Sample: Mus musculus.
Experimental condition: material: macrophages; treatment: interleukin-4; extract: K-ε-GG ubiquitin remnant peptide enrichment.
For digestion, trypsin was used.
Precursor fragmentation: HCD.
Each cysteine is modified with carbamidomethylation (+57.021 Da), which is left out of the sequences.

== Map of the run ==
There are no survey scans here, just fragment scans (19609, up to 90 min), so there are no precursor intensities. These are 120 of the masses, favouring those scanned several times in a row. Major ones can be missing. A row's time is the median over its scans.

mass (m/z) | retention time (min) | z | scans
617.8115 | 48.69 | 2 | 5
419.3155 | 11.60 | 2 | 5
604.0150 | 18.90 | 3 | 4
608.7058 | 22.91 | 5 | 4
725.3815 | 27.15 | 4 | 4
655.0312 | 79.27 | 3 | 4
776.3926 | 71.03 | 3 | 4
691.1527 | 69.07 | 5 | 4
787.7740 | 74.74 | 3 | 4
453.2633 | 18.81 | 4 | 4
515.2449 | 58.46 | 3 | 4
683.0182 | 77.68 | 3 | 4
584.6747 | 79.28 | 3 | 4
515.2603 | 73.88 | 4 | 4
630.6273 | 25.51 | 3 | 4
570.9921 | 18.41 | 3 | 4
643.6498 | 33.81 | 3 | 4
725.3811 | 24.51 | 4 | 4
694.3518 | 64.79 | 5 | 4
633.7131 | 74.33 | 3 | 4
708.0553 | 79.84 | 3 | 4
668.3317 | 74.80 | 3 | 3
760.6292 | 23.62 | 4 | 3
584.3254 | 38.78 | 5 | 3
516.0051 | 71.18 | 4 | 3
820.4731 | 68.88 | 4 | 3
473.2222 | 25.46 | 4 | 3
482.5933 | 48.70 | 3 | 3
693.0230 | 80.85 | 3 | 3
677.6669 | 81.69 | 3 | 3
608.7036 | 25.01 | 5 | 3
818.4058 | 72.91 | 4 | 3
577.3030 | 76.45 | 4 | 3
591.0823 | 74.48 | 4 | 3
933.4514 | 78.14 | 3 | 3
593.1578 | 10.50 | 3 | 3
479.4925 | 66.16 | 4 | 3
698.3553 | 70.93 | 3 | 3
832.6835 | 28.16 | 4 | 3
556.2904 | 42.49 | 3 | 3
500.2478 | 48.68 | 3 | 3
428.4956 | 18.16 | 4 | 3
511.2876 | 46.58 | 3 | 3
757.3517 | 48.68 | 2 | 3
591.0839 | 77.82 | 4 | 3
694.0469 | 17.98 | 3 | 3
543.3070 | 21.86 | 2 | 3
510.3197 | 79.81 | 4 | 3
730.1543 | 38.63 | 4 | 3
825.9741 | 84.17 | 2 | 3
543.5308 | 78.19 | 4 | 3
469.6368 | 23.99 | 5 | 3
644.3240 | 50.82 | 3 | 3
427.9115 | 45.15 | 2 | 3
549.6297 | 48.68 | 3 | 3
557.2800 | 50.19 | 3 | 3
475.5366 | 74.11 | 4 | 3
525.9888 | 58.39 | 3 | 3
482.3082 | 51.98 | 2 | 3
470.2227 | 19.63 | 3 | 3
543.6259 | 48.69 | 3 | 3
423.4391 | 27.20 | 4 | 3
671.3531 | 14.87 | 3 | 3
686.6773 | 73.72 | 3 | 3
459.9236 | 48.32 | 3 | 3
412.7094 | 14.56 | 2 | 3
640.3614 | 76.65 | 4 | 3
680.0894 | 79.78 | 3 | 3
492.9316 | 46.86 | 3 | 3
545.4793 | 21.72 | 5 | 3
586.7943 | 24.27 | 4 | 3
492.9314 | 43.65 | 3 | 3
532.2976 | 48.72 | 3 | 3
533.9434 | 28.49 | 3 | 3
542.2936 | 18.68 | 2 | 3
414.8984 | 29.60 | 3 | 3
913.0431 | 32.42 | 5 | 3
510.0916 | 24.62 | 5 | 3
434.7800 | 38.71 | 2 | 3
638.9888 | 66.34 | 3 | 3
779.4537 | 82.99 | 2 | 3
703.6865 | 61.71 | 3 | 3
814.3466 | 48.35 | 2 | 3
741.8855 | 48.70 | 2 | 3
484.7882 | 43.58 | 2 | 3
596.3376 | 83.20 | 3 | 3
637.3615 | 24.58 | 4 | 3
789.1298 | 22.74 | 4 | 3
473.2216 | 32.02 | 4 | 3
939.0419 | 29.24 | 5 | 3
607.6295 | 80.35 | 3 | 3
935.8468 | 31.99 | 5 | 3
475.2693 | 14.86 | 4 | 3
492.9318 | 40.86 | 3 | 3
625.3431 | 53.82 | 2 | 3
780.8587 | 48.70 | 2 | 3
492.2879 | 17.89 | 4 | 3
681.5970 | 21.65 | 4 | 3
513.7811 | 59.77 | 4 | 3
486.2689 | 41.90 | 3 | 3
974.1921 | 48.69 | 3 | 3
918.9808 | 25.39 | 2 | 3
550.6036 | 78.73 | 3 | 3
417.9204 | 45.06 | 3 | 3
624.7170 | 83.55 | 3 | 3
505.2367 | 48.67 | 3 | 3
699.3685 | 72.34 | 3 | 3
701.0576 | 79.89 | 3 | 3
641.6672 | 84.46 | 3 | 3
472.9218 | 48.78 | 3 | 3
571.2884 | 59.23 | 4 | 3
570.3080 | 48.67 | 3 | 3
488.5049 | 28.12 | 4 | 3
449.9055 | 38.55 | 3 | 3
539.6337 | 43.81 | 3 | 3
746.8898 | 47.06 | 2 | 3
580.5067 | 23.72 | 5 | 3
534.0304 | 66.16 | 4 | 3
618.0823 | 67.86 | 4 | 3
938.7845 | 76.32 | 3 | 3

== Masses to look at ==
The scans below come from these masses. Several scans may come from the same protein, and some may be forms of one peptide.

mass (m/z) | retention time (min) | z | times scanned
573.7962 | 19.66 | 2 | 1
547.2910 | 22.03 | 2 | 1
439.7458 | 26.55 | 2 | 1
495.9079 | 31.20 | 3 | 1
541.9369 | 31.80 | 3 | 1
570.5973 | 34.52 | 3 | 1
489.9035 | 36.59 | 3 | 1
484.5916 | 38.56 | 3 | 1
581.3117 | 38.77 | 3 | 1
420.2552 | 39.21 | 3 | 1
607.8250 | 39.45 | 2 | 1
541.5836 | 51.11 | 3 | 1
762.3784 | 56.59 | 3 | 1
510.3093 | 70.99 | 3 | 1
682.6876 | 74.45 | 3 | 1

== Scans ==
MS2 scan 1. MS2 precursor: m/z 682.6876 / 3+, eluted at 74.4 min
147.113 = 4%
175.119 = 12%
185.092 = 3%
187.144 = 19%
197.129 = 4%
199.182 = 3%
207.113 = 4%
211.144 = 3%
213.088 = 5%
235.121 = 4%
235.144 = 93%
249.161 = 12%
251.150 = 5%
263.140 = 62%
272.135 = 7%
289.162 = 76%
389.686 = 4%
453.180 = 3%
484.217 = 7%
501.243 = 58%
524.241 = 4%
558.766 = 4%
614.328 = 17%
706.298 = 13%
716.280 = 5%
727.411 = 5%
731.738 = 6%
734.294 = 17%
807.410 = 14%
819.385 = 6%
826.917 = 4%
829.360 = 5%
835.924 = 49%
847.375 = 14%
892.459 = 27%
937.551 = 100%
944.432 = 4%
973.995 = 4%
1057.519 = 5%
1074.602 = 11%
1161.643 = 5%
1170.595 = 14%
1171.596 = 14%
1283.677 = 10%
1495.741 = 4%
Identified fragments: 175.119 -> y(1) | 289.162 -> y(2) | 501.243 -> y(4) | 614.328 -> y(5) | 727.411 -> y(6) | 937.551 -> y(8) | 1074.602 -> y(9) | 1161.643 -> y(10) | 807.410 -> y(13)++ | 835.924 -> y(14)++ | 892.459 -> y(15)++ | 973.995 -> y(16)++ | 263.140 -> b(2) | 272.135 -> y(2)-NH3 | 484.217 -> y(4)-NH3 | 826.917 -> y(14)-H2O++ | 235.144 -> a(2) | 185.092 -> int. PD-CO | 211.144 -> int. PL | 213.088 -> int. PD | 235.121 -> int. HP | 453.180 -> int. SFW[Dioxidation]
Candidates, best first:
* VYIGSFW[Dioxidation]SHPLLIPDNR, probability 85%
* another sequence or form, probability 15%
Source protein: EH domain-containing protein 1 (Ehd1, Q9WVK4) (or a close relative)

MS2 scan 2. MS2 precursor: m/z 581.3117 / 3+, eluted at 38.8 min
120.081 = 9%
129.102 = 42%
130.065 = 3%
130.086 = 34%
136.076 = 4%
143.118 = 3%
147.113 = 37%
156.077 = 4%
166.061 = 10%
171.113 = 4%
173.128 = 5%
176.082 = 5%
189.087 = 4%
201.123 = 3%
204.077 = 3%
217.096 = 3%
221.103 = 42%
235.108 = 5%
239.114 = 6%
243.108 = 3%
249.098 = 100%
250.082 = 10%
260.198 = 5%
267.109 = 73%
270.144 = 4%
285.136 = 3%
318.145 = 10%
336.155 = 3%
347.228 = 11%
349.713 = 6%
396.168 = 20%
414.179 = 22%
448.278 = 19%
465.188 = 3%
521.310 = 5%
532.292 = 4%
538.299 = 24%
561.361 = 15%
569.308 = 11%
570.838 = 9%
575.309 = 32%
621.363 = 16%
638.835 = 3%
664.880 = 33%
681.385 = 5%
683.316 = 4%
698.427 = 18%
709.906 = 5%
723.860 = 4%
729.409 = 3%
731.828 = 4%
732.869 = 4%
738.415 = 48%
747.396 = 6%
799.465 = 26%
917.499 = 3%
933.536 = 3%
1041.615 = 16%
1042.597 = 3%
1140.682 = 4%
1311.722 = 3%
Identified fragments: 147.113 -> y(1) | 260.198 -> y(2) | 347.228 -> y(3) | 448.278 -> y(4) | 561.361 -> y(5) | 698.427 -> y(6) | 349.713 -> y(6)++ | 799.465 -> y(7) | 1041.615 -> y(8) | 521.310 -> y(8)++ | 1140.682 -> y(9) | 570.838 -> y(9)++ | 621.363 -> y(10)++ | 664.880 -> y(11)++ | 738.415 -> y(12)++ | 538.299 -> y(13)+++ | 267.109 -> b(2) | 414.179 -> b(3) | 129.102 -> y(1)-H2O | 130.086 -> y(1)-NH3 | 681.385 -> y(6)-NH3 | 1311.722 -> y(11)-NH3 | 729.409 -> y(12)-H2O++ | 249.098 -> b(2)-H2O | 396.168 -> b(3)-H2O | 683.316 -> b(6)-H2O | 638.835 -> b(10)-H2O++ | 732.869 -> b(12)-H2O++ | 239.114 -> a(2) | 575.309 -> precursor-H2O+++ | 173.128 -> int. TV-CO | 189.087 -> int. ST | 201.123 -> int. TV | 217.096 -> int. FS-H2O | 235.108 -> int. FS | 285.136 -> int. HF | 318.145 -> int. FST-H2O | 336.155 -> int. FST | 120.081 -> imm F
Candidates, best first:
* EHFSTVK[GG]THLTSLK, probability 99%
Source protein: Translin (Tsn, Q62348)

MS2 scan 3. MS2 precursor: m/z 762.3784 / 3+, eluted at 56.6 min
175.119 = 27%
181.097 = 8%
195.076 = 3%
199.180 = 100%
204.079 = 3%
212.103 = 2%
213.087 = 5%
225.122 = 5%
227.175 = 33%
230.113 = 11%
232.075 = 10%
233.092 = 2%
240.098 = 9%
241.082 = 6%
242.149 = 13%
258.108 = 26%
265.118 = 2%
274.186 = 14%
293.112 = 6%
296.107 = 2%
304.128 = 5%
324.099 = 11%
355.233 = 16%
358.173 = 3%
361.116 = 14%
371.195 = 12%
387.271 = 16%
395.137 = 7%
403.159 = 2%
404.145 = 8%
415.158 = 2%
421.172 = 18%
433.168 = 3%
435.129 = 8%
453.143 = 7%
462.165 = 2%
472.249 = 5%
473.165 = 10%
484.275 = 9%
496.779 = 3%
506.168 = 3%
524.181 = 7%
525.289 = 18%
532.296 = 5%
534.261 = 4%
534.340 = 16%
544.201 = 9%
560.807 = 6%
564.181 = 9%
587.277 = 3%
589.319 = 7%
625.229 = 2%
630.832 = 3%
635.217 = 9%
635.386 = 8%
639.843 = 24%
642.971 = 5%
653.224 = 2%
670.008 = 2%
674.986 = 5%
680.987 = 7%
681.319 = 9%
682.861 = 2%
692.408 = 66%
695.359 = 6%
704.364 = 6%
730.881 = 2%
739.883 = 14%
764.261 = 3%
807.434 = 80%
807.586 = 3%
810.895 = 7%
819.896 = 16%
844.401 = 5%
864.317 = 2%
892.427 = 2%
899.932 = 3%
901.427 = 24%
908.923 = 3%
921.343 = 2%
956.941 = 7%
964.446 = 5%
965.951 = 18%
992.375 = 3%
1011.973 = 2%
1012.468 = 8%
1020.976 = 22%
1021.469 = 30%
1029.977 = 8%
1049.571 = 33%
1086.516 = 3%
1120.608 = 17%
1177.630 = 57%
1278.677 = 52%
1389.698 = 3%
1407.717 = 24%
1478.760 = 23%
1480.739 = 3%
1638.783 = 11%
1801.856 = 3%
Identified fragments: 175.119 -> y(1) | 274.186 -> y(2) | 387.271 -> y(3) | 534.340 -> y(4) | 635.386 -> y(5) | 692.408 -> y(6) | 807.434 -> y(7) | 1049.571 -> y(8) | 525.289 -> y(8)++ | 1120.608 -> y(9) | 560.807 -> y(9)++ | 1177.630 -> y(10) | 589.319 -> y(10)++ | 1278.677 -> y(11) | 639.843 -> y(11)++ | 1407.717 -> y(12) | 704.364 -> y(12)++ | 1478.760 -> y(13) | 739.883 -> y(13)++ | 1638.783 -> y(14) | 819.896 -> y(14)++ | 1801.856 -> y(15) | 901.427 -> y(15)++ | 965.951 -> y(16)++ | 1029.977 -> y(17)++ | 1086.516 -> y(18)++ | 227.175 -> b(2) | 355.233 -> b(3) | 484.275 -> b(4) | 630.832 -> y(11)-H2O++ | 1389.698 -> y(12)-H2O | 695.359 -> y(12)-H2O++ | 730.881 -> y(13)-H2O++ | 810.895 -> y(14)-H2O++ | 892.427 -> y(15)-H2O++ | 956.941 -> y(16)-H2O++ | 1020.976 -> y(17)-H2O++ | 1021.469 -> y(17)-NH3++ | 199.180 -> a(2) | 204.079 -> int. CA-CO | 212.103 -> int. TGA-H2O | 230.113 -> int. TGA | 232.075 -> int. CA | 240.098 -> int. QE-H2O | 242.149 -> int. LQ | 258.108 -> int. QE | 265.118 -> int. EY-CO | 293.112 -> int. EY | 296.107 -> int. YC-CO | 324.099 -> int. YC | 358.173 -> int. K[GG]D | 361.116 -> int. CAE | 395.137 -> int. YCA | 403.159 -> int. QEY-H2O | 421.172 -> int. QEY | 435.129 -> int. EYC-H2O | 453.143 -> int. EYC | 462.165 -> int. CAET | 472.249 -> int. TGAK[GG] | 524.181 -> int. EYCA
Candidates, best first:
* LLQEYCAETGAK[GG]DGTFLVR, probability 99%
Source protein: 1-phosphatidylinositol 4,5-bisphosphate phosphodiesterase gamma-2 (Plcg2, Q8CIH5)

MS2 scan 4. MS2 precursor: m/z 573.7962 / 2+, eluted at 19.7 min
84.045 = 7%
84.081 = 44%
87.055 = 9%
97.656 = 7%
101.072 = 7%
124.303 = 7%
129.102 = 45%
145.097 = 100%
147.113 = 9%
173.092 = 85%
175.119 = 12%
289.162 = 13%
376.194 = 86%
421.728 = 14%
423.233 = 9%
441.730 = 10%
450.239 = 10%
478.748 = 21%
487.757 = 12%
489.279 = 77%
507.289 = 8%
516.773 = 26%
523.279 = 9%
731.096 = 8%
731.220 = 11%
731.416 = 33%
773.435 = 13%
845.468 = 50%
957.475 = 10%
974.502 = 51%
Identified fragments: 175.119 -> y(1) | 289.162 -> y(2) | 376.194 -> y(3) | 489.279 -> y(4) | 731.416 -> y(5) | 845.468 -> y(6) | 423.233 -> y(6)++ | 974.502 -> y(7) | 487.757 -> y(7)++ | 523.279 -> y(8)++ | 173.092 -> b(2) | 957.475 -> y(7)-NH3 | 478.748 -> y(7)-H2O++ | 145.097 -> a(2) | 84.045 -> imm E-H2O | 87.055 -> imm N
Candidates, best first:
* TAENK[GG]LSNR, probability 99%
Source protein: Exostosin-2 (Ext2, P70428)

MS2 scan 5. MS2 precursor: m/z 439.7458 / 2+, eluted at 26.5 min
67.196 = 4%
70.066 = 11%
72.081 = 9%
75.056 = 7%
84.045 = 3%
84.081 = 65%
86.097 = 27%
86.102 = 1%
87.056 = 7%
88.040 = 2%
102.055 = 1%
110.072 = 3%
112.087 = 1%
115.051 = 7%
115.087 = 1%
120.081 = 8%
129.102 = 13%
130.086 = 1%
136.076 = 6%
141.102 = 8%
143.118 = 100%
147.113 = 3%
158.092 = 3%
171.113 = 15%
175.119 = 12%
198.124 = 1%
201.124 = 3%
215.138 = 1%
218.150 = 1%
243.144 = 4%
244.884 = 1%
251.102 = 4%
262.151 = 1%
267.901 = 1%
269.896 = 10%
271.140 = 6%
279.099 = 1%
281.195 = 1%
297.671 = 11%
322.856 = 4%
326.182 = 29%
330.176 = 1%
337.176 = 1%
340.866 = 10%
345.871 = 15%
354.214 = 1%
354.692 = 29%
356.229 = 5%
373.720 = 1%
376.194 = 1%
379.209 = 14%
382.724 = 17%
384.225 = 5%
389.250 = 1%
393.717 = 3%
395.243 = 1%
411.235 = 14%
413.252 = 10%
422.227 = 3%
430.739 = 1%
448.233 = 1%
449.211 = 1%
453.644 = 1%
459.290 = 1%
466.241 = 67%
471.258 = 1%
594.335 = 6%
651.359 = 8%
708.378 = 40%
Identified fragments: 175.119 -> y(1) | 379.209 -> y(3) | 466.241 -> y(4) | 708.378 -> y(5) | 354.692 -> y(5)++ | 411.235 -> y(6)++ | 171.113 -> b(2) | 413.252 -> b(3) | 158.092 -> y(1)-NH3 | 448.233 -> y(4)-H2O | 449.211 -> y(4)-NH3 | 395.243 -> b(3)-H2O | 143.118 -> a(2) | 430.739 -> precursor-H2O++ | 330.176 -> int. K[GG]S | 356.229 -> int. IK[GG] | 86.097 -> imm L/I | 112.087 -> imm R-NH3 | 120.081 -> imm F
Candidates, best first:
* GIK[GG]SGFR, probability 99%
Source protein: 1-phosphatidylinositol 4,5-bisphosphate phosphodiesterase gamma-2 (Plcg2, Q8CIH5)

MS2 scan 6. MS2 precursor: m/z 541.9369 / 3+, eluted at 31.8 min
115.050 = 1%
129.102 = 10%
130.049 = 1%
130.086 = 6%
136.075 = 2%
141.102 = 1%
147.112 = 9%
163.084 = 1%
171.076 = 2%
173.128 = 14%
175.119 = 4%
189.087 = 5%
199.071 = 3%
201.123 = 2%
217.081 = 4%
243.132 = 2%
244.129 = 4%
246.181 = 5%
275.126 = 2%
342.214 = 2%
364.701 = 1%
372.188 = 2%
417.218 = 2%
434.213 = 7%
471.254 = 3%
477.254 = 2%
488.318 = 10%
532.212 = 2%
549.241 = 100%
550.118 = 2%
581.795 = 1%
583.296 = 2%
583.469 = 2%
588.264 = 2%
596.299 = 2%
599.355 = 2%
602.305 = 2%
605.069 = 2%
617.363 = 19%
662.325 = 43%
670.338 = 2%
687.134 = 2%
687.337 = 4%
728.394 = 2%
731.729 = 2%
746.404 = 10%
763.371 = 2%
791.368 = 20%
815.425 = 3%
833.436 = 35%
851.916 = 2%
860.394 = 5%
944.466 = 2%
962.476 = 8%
Identified fragments: 147.112 -> y(1) | 246.181 -> y(2) | 488.318 -> y(3) | 617.363 -> y(4) | 746.404 -> y(5) | 833.436 -> y(6) | 417.218 -> y(6)++ | 962.476 -> y(7) | 434.213 -> b(4) | 549.241 -> b(5) | 275.126 -> b(5)++ | 662.325 -> b(6) | 791.368 -> b(7) | 129.102 -> y(1)-H2O | 130.086 -> y(1)-NH3 | 599.355 -> y(4)-H2O | 728.394 -> y(5)-H2O | 364.701 -> y(5)-H2O++ | 815.425 -> y(6)-H2O | 944.466 -> y(7)-H2O | 532.212 -> b(5)-NH3 | 860.394 -> b(8)-H2O | 763.371 -> a(7) | 115.050 -> int. GG | 189.087 -> int. ES-CO | 199.071 -> int. ES-H2O | 217.081 -> int. ES | 243.132 -> int. LE | 342.214 -> int. K[GG]V | 372.188 -> int. EK[GG] | 471.254 -> int. EK[GG]V | 588.264 -> int. SEEK[GG] | 136.075 -> imm Y
Candidates, best first:
* RGGYDLESEEK[GG]VK, probability 99%
Source protein: Proheparin-binding EGF-like growth factor (Hbegf, Q06186)

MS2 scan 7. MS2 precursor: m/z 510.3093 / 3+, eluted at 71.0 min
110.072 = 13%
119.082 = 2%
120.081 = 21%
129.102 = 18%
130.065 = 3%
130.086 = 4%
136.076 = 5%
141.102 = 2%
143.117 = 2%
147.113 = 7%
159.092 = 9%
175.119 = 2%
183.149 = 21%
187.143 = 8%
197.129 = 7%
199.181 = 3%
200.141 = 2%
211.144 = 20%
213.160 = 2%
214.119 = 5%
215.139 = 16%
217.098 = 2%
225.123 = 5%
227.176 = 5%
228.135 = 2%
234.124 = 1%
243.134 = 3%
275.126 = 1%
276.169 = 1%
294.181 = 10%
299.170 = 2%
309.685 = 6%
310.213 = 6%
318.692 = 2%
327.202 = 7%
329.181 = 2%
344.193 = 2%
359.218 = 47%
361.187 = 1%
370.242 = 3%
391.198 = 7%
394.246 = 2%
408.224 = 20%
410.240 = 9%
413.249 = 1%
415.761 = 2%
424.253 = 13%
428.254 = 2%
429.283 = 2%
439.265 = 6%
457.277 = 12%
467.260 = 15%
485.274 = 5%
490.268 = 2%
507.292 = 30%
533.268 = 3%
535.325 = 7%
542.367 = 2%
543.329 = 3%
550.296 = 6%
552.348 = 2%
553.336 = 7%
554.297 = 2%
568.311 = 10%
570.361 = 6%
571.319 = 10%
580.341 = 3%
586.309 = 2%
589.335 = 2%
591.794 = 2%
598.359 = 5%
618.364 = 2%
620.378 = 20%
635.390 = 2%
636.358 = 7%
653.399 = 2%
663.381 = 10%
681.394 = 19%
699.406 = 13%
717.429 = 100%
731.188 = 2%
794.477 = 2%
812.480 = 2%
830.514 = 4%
Identified fragments: 147.113 -> y(1) | 294.181 -> y(2) | 408.224 -> y(3) | 507.292 -> y(4) | 620.378 -> y(5) | 717.429 -> y(6) | 359.218 -> y(6)++ | 830.514 -> y(7) | 415.761 -> y(7)++ | 243.134 -> b(2) | 485.274 -> b(3) | 699.406 -> b(5) | 812.480 -> b(6) | 129.102 -> y(1)-H2O | 130.086 -> y(1)-NH3 | 276.169 -> y(2)-H2O | 391.198 -> y(3)-NH3 | 490.268 -> y(4)-NH3 | 225.123 -> b(2)-H2O | 467.260 -> b(3)-H2O | 568.311 -> b(4)-H2O | 681.394 -> b(5)-H2O | 794.477 -> b(6)-H2O | 552.348 -> b(9)-H2O++ | 215.139 -> a(2) | 457.277 -> a(3) | 183.149 -> int. LP-CO | 199.181 -> int. IL-CO | 211.144 -> int. LP | 213.160 -> int. LV | 214.119 -> int. VN | 227.176 -> int. IL | 310.213 -> int. PLV | 327.202 -> int. LVN | 344.193 -> int. K[GG]T | 361.187 -> int. VNF | 424.253 -> int. PLVN | 570.361 -> int. LK[GG]TI | 120.081 -> imm F
Candidates, best first:
* ELK[GG]TILPLVNFK, probability 99%
Source protein: 1-phosphatidylinositol 4,5-bisphosphate phosphodiesterase gamma-2 (Plcg2, Q8CIH5)

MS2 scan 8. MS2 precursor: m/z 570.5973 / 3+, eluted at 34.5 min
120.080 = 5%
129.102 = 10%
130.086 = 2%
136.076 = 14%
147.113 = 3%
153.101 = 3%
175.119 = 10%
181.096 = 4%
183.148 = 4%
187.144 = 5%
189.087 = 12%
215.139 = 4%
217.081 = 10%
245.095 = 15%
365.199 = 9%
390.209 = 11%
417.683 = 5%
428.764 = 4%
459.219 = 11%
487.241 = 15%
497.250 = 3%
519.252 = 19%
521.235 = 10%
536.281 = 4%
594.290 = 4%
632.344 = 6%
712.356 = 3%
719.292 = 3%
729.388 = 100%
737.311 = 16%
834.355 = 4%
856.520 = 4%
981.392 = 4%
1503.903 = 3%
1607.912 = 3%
Identified fragments: 175.119 -> y(1) | 390.209 -> y(3) | 519.252 -> y(4) | 632.344 -> y(5) | 729.388 -> y(6) | 365.199 -> y(6)++ | 487.241 -> y(8)++ | 217.081 -> b(2) | 459.219 -> b(3) | 737.311 -> b(5) | 834.355 -> b(6) | 417.683 -> b(6)++ | 981.392 -> b(7) | 712.356 -> y(6)-NH3 | 719.292 -> b(5)-H2O | 189.087 -> a(2) | 245.095 -> int. PM[Oxidation] | 521.235 -> int. K[GG]YD | 136.076 -> imm Y
Candidates, best first:
* SEK[GG]YDPM[Oxidation]PLESQR, probability 99%
Source protein: 1-phosphatidylinositol 4,5-bisphosphate phosphodiesterase gamma-2 (Plcg2, Q8CIH5)

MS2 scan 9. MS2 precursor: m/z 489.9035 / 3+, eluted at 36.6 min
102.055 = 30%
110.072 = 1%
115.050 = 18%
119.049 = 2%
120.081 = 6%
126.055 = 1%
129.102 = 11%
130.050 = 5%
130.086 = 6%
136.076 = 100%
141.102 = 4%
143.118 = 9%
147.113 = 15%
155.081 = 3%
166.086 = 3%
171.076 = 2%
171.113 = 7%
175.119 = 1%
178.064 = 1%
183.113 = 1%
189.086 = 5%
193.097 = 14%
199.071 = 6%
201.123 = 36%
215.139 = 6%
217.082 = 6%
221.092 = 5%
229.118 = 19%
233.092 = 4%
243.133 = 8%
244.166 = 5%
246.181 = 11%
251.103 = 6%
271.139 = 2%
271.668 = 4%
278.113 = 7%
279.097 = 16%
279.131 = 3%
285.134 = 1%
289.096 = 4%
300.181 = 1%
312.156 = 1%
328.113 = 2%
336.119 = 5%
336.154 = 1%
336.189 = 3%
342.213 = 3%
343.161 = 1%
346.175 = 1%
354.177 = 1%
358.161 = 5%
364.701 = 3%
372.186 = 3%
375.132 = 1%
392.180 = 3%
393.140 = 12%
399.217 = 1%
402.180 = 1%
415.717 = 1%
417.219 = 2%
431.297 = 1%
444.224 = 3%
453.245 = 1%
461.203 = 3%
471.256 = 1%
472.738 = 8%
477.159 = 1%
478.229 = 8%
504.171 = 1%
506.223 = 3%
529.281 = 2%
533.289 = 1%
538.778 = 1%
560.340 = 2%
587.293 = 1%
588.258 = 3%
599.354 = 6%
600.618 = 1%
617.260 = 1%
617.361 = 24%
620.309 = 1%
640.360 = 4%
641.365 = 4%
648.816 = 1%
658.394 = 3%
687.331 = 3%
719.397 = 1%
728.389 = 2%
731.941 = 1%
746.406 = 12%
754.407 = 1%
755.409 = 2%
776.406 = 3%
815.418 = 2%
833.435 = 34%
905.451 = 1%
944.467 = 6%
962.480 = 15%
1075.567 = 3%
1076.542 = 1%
Against scan 6, the neutral mass is about 156.10 Da lighter. Shared peaks include that scan's y(1), y(2), y(4), y(5), y(6), y(6)++ and y(7). Shifted by that mass: scan 6's b(4) to 278.113 (b(3) here), b(5) to 393.140 (b(4) here), b(6) to 506.223 (b(5) here).
Identified fragments: 147.113 -> y(1) | 246.181 -> y(2) | 617.361 -> y(4) | 746.406 -> y(5) | 833.435 -> y(6) | 417.219 -> y(6)++ | 962.480 -> y(7) | 1075.567 -> y(8) | 115.050 -> b(2) | 278.113 -> b(3) | 393.140 -> b(4) | 506.223 -> b(5) | 129.102 -> y(1)-H2O | 130.086 -> y(1)-NH3 | 599.354 -> y(4)-H2O | 300.181 -> y(4)-H2O++ | 728.389 -> y(5)-H2O | 364.701 -> y(5)-H2O++ | 815.418 -> y(6)-H2O | 944.467 -> y(7)-H2O | 472.738 -> y(7)-H2O++ | 529.281 -> y(8)-H2O++ | 587.293 -> y(9)-NH3++ | 375.132 -> b(4)-H2O | 617.260 -> b(6)-H2O | 478.229 -> a(5) | 189.086 -> int. ES-CO | 193.097 -> int. GY-CO | 199.071 -> int. ES-H2O | 201.123 -> int. DL-CO | 215.139 -> int. LE-CO | 217.082 -> int. ES | 221.092 -> int. GY | 229.118 -> int. DL | 243.133 -> int. LE | 251.103 -> int. YD-CO | 279.097 -> int. YD | 336.119 -> int. GYD | 342.213 -> int. K[GG]V | 354.177 -> int. EK[GG]-H2O | 358.161 -> int. DLE | 372.186 -> int. EK[GG] | 392.180 -> int. YDL | 453.245 -> int. EK[GG]V-H2O | 471.256 -> int. EK[GG]V | 588.258 -> int. SEEK[GG] | 102.055 -> imm E | 136.076 -> imm Y
Candidates, best first:
* GGYDLESEEK[GG]VK, probability 99%
Source protein: Proheparin-binding EGF-like growth factor (Hbegf, Q06186)

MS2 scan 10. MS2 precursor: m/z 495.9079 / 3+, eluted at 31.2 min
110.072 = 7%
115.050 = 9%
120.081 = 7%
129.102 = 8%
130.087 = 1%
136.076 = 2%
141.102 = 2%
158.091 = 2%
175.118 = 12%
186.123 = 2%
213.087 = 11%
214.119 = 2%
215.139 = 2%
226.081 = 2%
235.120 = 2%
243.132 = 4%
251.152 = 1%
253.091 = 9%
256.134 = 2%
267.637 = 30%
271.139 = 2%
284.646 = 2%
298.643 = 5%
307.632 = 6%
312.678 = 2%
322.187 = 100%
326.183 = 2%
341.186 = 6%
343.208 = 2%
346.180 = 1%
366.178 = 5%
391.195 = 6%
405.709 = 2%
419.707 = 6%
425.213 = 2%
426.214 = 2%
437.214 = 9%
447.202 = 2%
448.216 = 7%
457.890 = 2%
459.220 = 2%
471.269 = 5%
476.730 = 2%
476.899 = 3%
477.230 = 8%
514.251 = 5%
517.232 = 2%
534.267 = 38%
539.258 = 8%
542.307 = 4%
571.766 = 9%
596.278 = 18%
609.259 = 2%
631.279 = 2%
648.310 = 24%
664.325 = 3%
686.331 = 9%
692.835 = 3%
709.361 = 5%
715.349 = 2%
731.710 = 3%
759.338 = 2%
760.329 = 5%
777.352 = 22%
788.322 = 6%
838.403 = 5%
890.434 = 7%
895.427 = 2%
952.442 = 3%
Identified fragments: 175.118 -> y(1) | 322.187 -> y(2) | 437.214 -> y(3) | 534.267 -> y(4) | 267.637 -> y(4)++ | 648.310 -> y(5) | 777.352 -> y(6) | 890.434 -> y(7) | 514.251 -> y(8)++ | 571.766 -> y(9)++ | 692.835 -> y(10)++ | 459.220 -> b(3) | 596.278 -> b(4) | 298.643 -> b(4)++ | 709.361 -> b(5) | 838.403 -> b(6) | 419.707 -> b(6)++ | 952.442 -> b(7) | 476.730 -> b(7)++ | 158.091 -> y(1)-NH3 | 631.279 -> y(5)-NH3 | 759.338 -> y(6)-H2O | 760.329 -> y(6)-NH3 | 326.183 -> b(2)-H2O | 346.180 -> b(5)-H2O++ | 213.087 -> int. PD | 215.139 -> int. LE-CO | 243.132 -> int. LE | 251.152 -> int. HL | 253.091 -> int. DH | 366.178 -> int. DHL | 110.072 -> imm H | 120.081 -> imm F
Candidates, best first:
* TK[GG]DHLENPDFR, probability 99%
Source protein: 1-phosphatidylinositol 4,5-bisphosphate phosphodiesterase gamma-2 (Plcg2, Q8CIH5)

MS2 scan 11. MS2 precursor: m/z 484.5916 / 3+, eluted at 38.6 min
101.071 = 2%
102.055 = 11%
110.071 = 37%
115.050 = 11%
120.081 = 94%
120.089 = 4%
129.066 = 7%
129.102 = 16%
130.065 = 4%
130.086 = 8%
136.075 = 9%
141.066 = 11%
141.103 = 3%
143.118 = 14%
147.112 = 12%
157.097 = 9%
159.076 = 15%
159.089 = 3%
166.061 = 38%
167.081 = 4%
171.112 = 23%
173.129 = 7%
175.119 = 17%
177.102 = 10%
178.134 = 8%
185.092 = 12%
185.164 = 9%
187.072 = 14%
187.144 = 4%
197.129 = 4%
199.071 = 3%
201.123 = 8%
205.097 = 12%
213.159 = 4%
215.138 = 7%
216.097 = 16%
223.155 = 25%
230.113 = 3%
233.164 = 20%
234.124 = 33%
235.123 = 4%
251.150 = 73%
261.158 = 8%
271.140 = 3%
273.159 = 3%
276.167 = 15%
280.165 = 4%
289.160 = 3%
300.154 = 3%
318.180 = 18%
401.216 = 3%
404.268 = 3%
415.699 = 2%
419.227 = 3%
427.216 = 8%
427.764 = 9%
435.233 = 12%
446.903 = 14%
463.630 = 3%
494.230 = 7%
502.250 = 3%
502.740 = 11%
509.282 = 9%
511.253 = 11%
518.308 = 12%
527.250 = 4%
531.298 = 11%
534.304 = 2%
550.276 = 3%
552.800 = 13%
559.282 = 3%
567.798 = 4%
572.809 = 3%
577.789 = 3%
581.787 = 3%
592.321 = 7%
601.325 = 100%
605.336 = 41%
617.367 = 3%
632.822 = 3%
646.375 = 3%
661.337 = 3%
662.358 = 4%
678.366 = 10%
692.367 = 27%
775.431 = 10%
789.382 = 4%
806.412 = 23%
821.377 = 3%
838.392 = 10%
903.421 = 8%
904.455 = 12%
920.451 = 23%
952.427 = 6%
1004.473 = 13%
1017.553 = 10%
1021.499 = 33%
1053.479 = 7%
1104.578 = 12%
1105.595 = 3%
Identified fragments: 175.119 -> y(1) | 276.167 -> y(2) | 518.308 -> y(3) | 605.336 -> y(4) | 692.367 -> y(5) | 806.412 -> y(6) | 920.451 -> y(7) | 1021.499 -> y(8) | 511.253 -> y(8)++ | 567.798 -> y(9)++ | 171.112 -> b(2) | 318.180 -> b(3) | 789.382 -> y(6)-NH3 | 903.421 -> y(7)-NH3 | 1004.473 -> y(8)-NH3 | 502.250 -> y(8)-H2O++ | 502.740 -> y(8)-NH3++ | 559.282 -> y(9)-NH3++ | 632.822 -> y(10)-NH3++ | 143.118 -> a(2) | 419.227 -> int. GFIT | 120.081 -> imm F
Candidates, best first:
* LGFITNNSSK[GG]TR, probability 99%
Source protein: Glycerol-3-phosphate phosphatase (Pgp, Q8CHP8)

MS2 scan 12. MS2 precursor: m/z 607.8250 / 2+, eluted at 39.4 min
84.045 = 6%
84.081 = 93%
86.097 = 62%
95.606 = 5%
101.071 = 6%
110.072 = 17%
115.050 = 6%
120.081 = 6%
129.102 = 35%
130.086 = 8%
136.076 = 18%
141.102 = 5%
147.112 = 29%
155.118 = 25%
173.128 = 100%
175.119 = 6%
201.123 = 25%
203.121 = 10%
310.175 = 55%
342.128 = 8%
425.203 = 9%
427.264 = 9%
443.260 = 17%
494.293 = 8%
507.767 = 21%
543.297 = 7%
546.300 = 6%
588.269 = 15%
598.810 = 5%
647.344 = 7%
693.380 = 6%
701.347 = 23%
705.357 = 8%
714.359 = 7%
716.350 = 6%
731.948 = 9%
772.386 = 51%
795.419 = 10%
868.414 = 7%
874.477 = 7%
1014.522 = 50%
Identified fragments: 147.112 -> y(1) | 310.175 -> y(2) | 425.203 -> y(3) | 588.269 -> y(4) | 701.347 -> y(5) | 772.386 -> y(6) | 1014.522 -> y(7) | 507.767 -> y(7)++ | 201.123 -> b(2) | 443.260 -> b(3) | 129.102 -> y(1)-H2O | 130.086 -> y(1)-NH3 | 173.128 -> a(2) | 427.264 -> int. K[GG]AL | 84.081 -> imm K-NH3 | 86.097 -> imm L/I | 136.076 -> imm Y
Candidates, best first:
* TVK[GG]ALYDYK, probability 99%
Source protein: 1-phosphatidylinositol 4,5-bisphosphate phosphodiesterase gamma-2 (Plcg2, Q8CIH5)

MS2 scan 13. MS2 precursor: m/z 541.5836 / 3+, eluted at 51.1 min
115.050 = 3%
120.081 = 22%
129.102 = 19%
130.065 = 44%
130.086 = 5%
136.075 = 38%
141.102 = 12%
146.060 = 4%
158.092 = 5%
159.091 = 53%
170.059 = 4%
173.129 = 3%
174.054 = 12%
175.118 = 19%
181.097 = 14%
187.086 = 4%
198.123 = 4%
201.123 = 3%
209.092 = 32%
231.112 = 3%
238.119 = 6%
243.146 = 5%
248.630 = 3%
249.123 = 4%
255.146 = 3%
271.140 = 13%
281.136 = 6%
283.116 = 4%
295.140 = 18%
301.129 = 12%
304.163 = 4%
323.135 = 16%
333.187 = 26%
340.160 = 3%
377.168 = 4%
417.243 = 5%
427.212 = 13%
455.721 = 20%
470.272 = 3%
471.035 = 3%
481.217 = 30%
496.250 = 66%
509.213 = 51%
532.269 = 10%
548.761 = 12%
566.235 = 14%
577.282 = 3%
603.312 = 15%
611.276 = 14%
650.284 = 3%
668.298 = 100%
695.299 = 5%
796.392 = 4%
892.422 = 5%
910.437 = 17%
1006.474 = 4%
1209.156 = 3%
Identified fragments: 175.118 -> y(1) | 333.187 -> y(3) | 496.250 -> y(4) | 248.630 -> y(4)++ | 611.276 -> y(5) | 668.298 -> y(6) | 910.437 -> y(7) | 455.721 -> y(7)++ | 548.761 -> y(8)++ | 158.092 -> y(1)-NH3 | 650.284 -> y(6)-H2O | 892.422 -> y(7)-H2O | 209.092 -> b(2)-H2O | 323.135 -> b(4)-H2O | 509.213 -> b(5)-H2O | 115.050 -> int. GG | 301.129 -> int. GGW | 136.075 -> imm Y | 159.091 -> imm W
Candidates, best first:
* EPGGWWK[GG]GDYGTR, probability 99%
Source protein: 1-phosphatidylinositol 4,5-bisphosphate phosphodiesterase gamma-2 (Plcg2, Q8CIH5)

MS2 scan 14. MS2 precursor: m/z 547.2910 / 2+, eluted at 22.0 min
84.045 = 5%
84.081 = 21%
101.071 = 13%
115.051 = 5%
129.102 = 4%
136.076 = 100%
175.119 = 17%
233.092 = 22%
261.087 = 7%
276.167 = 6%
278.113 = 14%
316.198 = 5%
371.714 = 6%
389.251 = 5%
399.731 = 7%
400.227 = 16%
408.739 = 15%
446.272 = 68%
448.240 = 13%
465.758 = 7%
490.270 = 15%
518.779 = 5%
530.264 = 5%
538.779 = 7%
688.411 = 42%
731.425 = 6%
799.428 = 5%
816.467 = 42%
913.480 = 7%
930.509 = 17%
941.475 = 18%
Identified fragments: 175.119 -> y(1) | 276.167 -> y(2) | 389.251 -> y(3) | 446.272 -> y(4) | 688.411 -> y(5) | 816.467 -> y(6) | 408.739 -> y(6)++ | 930.509 -> y(7) | 465.758 -> y(7)++ | 278.113 -> b(2) | 399.731 -> y(6)-H2O++ | 400.227 -> y(6)-NH3++ | 913.480 -> y(7)-NH3 | 261.087 -> b(2)-NH3 | 538.779 -> precursor-NH3++ | 84.045 -> imm Q-NH3 | 101.071 -> imm Q | 136.076 -> imm Y
Candidates, best first:
* YNQK[GG]GLTR, probability 99%
Source protein: 1-phosphatidylinositol 4,5-bisphosphate phosphodiesterase gamma-2 (Plcg2, Q8CIH5)

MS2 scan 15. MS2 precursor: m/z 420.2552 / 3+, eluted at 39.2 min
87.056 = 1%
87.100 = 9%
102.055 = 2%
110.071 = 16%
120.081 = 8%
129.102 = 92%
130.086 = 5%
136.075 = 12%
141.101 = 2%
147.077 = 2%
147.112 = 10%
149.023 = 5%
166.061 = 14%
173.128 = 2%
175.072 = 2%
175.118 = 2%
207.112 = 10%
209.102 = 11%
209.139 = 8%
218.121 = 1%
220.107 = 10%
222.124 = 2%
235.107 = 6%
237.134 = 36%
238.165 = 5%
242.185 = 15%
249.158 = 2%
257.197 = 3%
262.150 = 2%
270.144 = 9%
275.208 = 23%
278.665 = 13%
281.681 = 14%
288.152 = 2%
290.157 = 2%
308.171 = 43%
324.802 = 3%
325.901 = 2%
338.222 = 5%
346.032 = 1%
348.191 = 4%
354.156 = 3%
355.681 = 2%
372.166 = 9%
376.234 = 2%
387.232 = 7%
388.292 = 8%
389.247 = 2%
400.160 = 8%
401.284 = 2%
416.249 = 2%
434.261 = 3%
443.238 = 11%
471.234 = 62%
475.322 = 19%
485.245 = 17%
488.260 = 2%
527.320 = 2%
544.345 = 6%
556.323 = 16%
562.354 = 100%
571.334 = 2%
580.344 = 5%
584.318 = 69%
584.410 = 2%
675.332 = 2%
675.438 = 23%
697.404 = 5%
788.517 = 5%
Identified fragments: 147.112 -> y(1) | 275.208 -> y(2) | 388.292 -> y(3) | 475.322 -> y(4) | 238.165 -> y(4)++ | 562.354 -> y(5) | 281.681 -> y(5)++ | 675.438 -> y(6) | 338.222 -> y(6)++ | 788.517 -> y(7) | 580.344 -> y(10)++ | 387.232 -> y(10)+++ | 237.134 -> b(2) | 308.171 -> b(3) | 471.234 -> b(4) | 584.318 -> b(5) | 697.404 -> b(6) | 129.102 -> y(1)-H2O | 130.086 -> y(1)-NH3 | 257.197 -> y(2)-H2O | 544.345 -> y(5)-H2O | 571.334 -> y(10)-H2O++ | 290.157 -> b(3)-H2O | 209.139 -> a(2) | 443.238 -> a(4) | 556.323 -> a(5) | 147.077 -> int. SS-CO | 175.072 -> int. SS | 207.112 -> int. AY-CO | 209.102 -> int. HA | 235.107 -> int. AY | 242.185 -> int. LK | 270.144 -> int. ISS-H2O | 288.152 -> int. ISS | 348.191 -> int. AYI | 372.166 -> int. HAY | 416.249 -> int. SSLK | 110.071 -> imm H | 136.075 -> imm Y
Candidates, best first:
* VHAYIISSLKK, probability 99%
Source protein: EH domain-containing protein 1 (Ehd1, Q9WVK4) (or a close relative)

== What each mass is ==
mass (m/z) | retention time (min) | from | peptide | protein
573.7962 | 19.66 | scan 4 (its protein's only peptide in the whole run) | TAENK[GG]LSNR | Ext2 (rests on one peptide)
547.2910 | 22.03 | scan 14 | YNQK[GG]GLTR | Plcg2
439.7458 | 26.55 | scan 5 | GIK[GG]SGFR | Plcg2
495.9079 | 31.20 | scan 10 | TK[GG]DHLENPDFR | Plcg2
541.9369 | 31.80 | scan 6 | RGGYDLESEEK[GG]VK | Hbegf
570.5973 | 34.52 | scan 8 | SEK[GG]YDPM[Oxidation]PLESQR | Plcg2
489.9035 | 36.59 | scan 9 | GGYDLESEEK[GG]VK | Hbegf
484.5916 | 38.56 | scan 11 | LGFITNNSSK[GG]TR | Pgp
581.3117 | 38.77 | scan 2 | EHFSTVK[GG]THLTSLK | Tsn
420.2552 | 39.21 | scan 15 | VHAYIISSLKK | Ehd1 (or a close relative)
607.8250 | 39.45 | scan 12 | TVK[GG]ALYDYK | Plcg2
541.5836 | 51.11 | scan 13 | EPGGWWK[GG]GDYGTR | Plcg2
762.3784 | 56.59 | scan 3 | LLQEYCAETGAK[GG]DGTFLVR | Plcg2
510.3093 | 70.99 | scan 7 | ELK[GG]TILPLVNFK | Plcg2
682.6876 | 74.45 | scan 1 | VYIGSFW[Dioxidation]SHPLLIPDNR | Ehd1 (or a close relative)

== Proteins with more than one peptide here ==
- Scans 1 and 15: 2 peptides of EH domain-containing protein 1 (Ehd1, Q9WVK4). These scans cover residues 252-268 and 306-316 of its 534 residues. Each could also come from a close relative.
- Scans 3, 5, 7, 8, 10, 12, 13 and 14: 8 peptides of 1-phosphatidylinositol 4,5-bisphosphate phosphodiesterase gamma-2 (Plcg2, Q8CIH5). These scans cover residues 165-176, 546-564, 773-781, 802-814, 943-953, 977-984, 1045-1057 and 1157-1163 of its 1265 residues.
- Scans 6 and 9: 2 peptides of Proheparin-binding EGF-like growth factor (Hbegf, Q06186). These scans cover residues 189-201 of its 208 residues.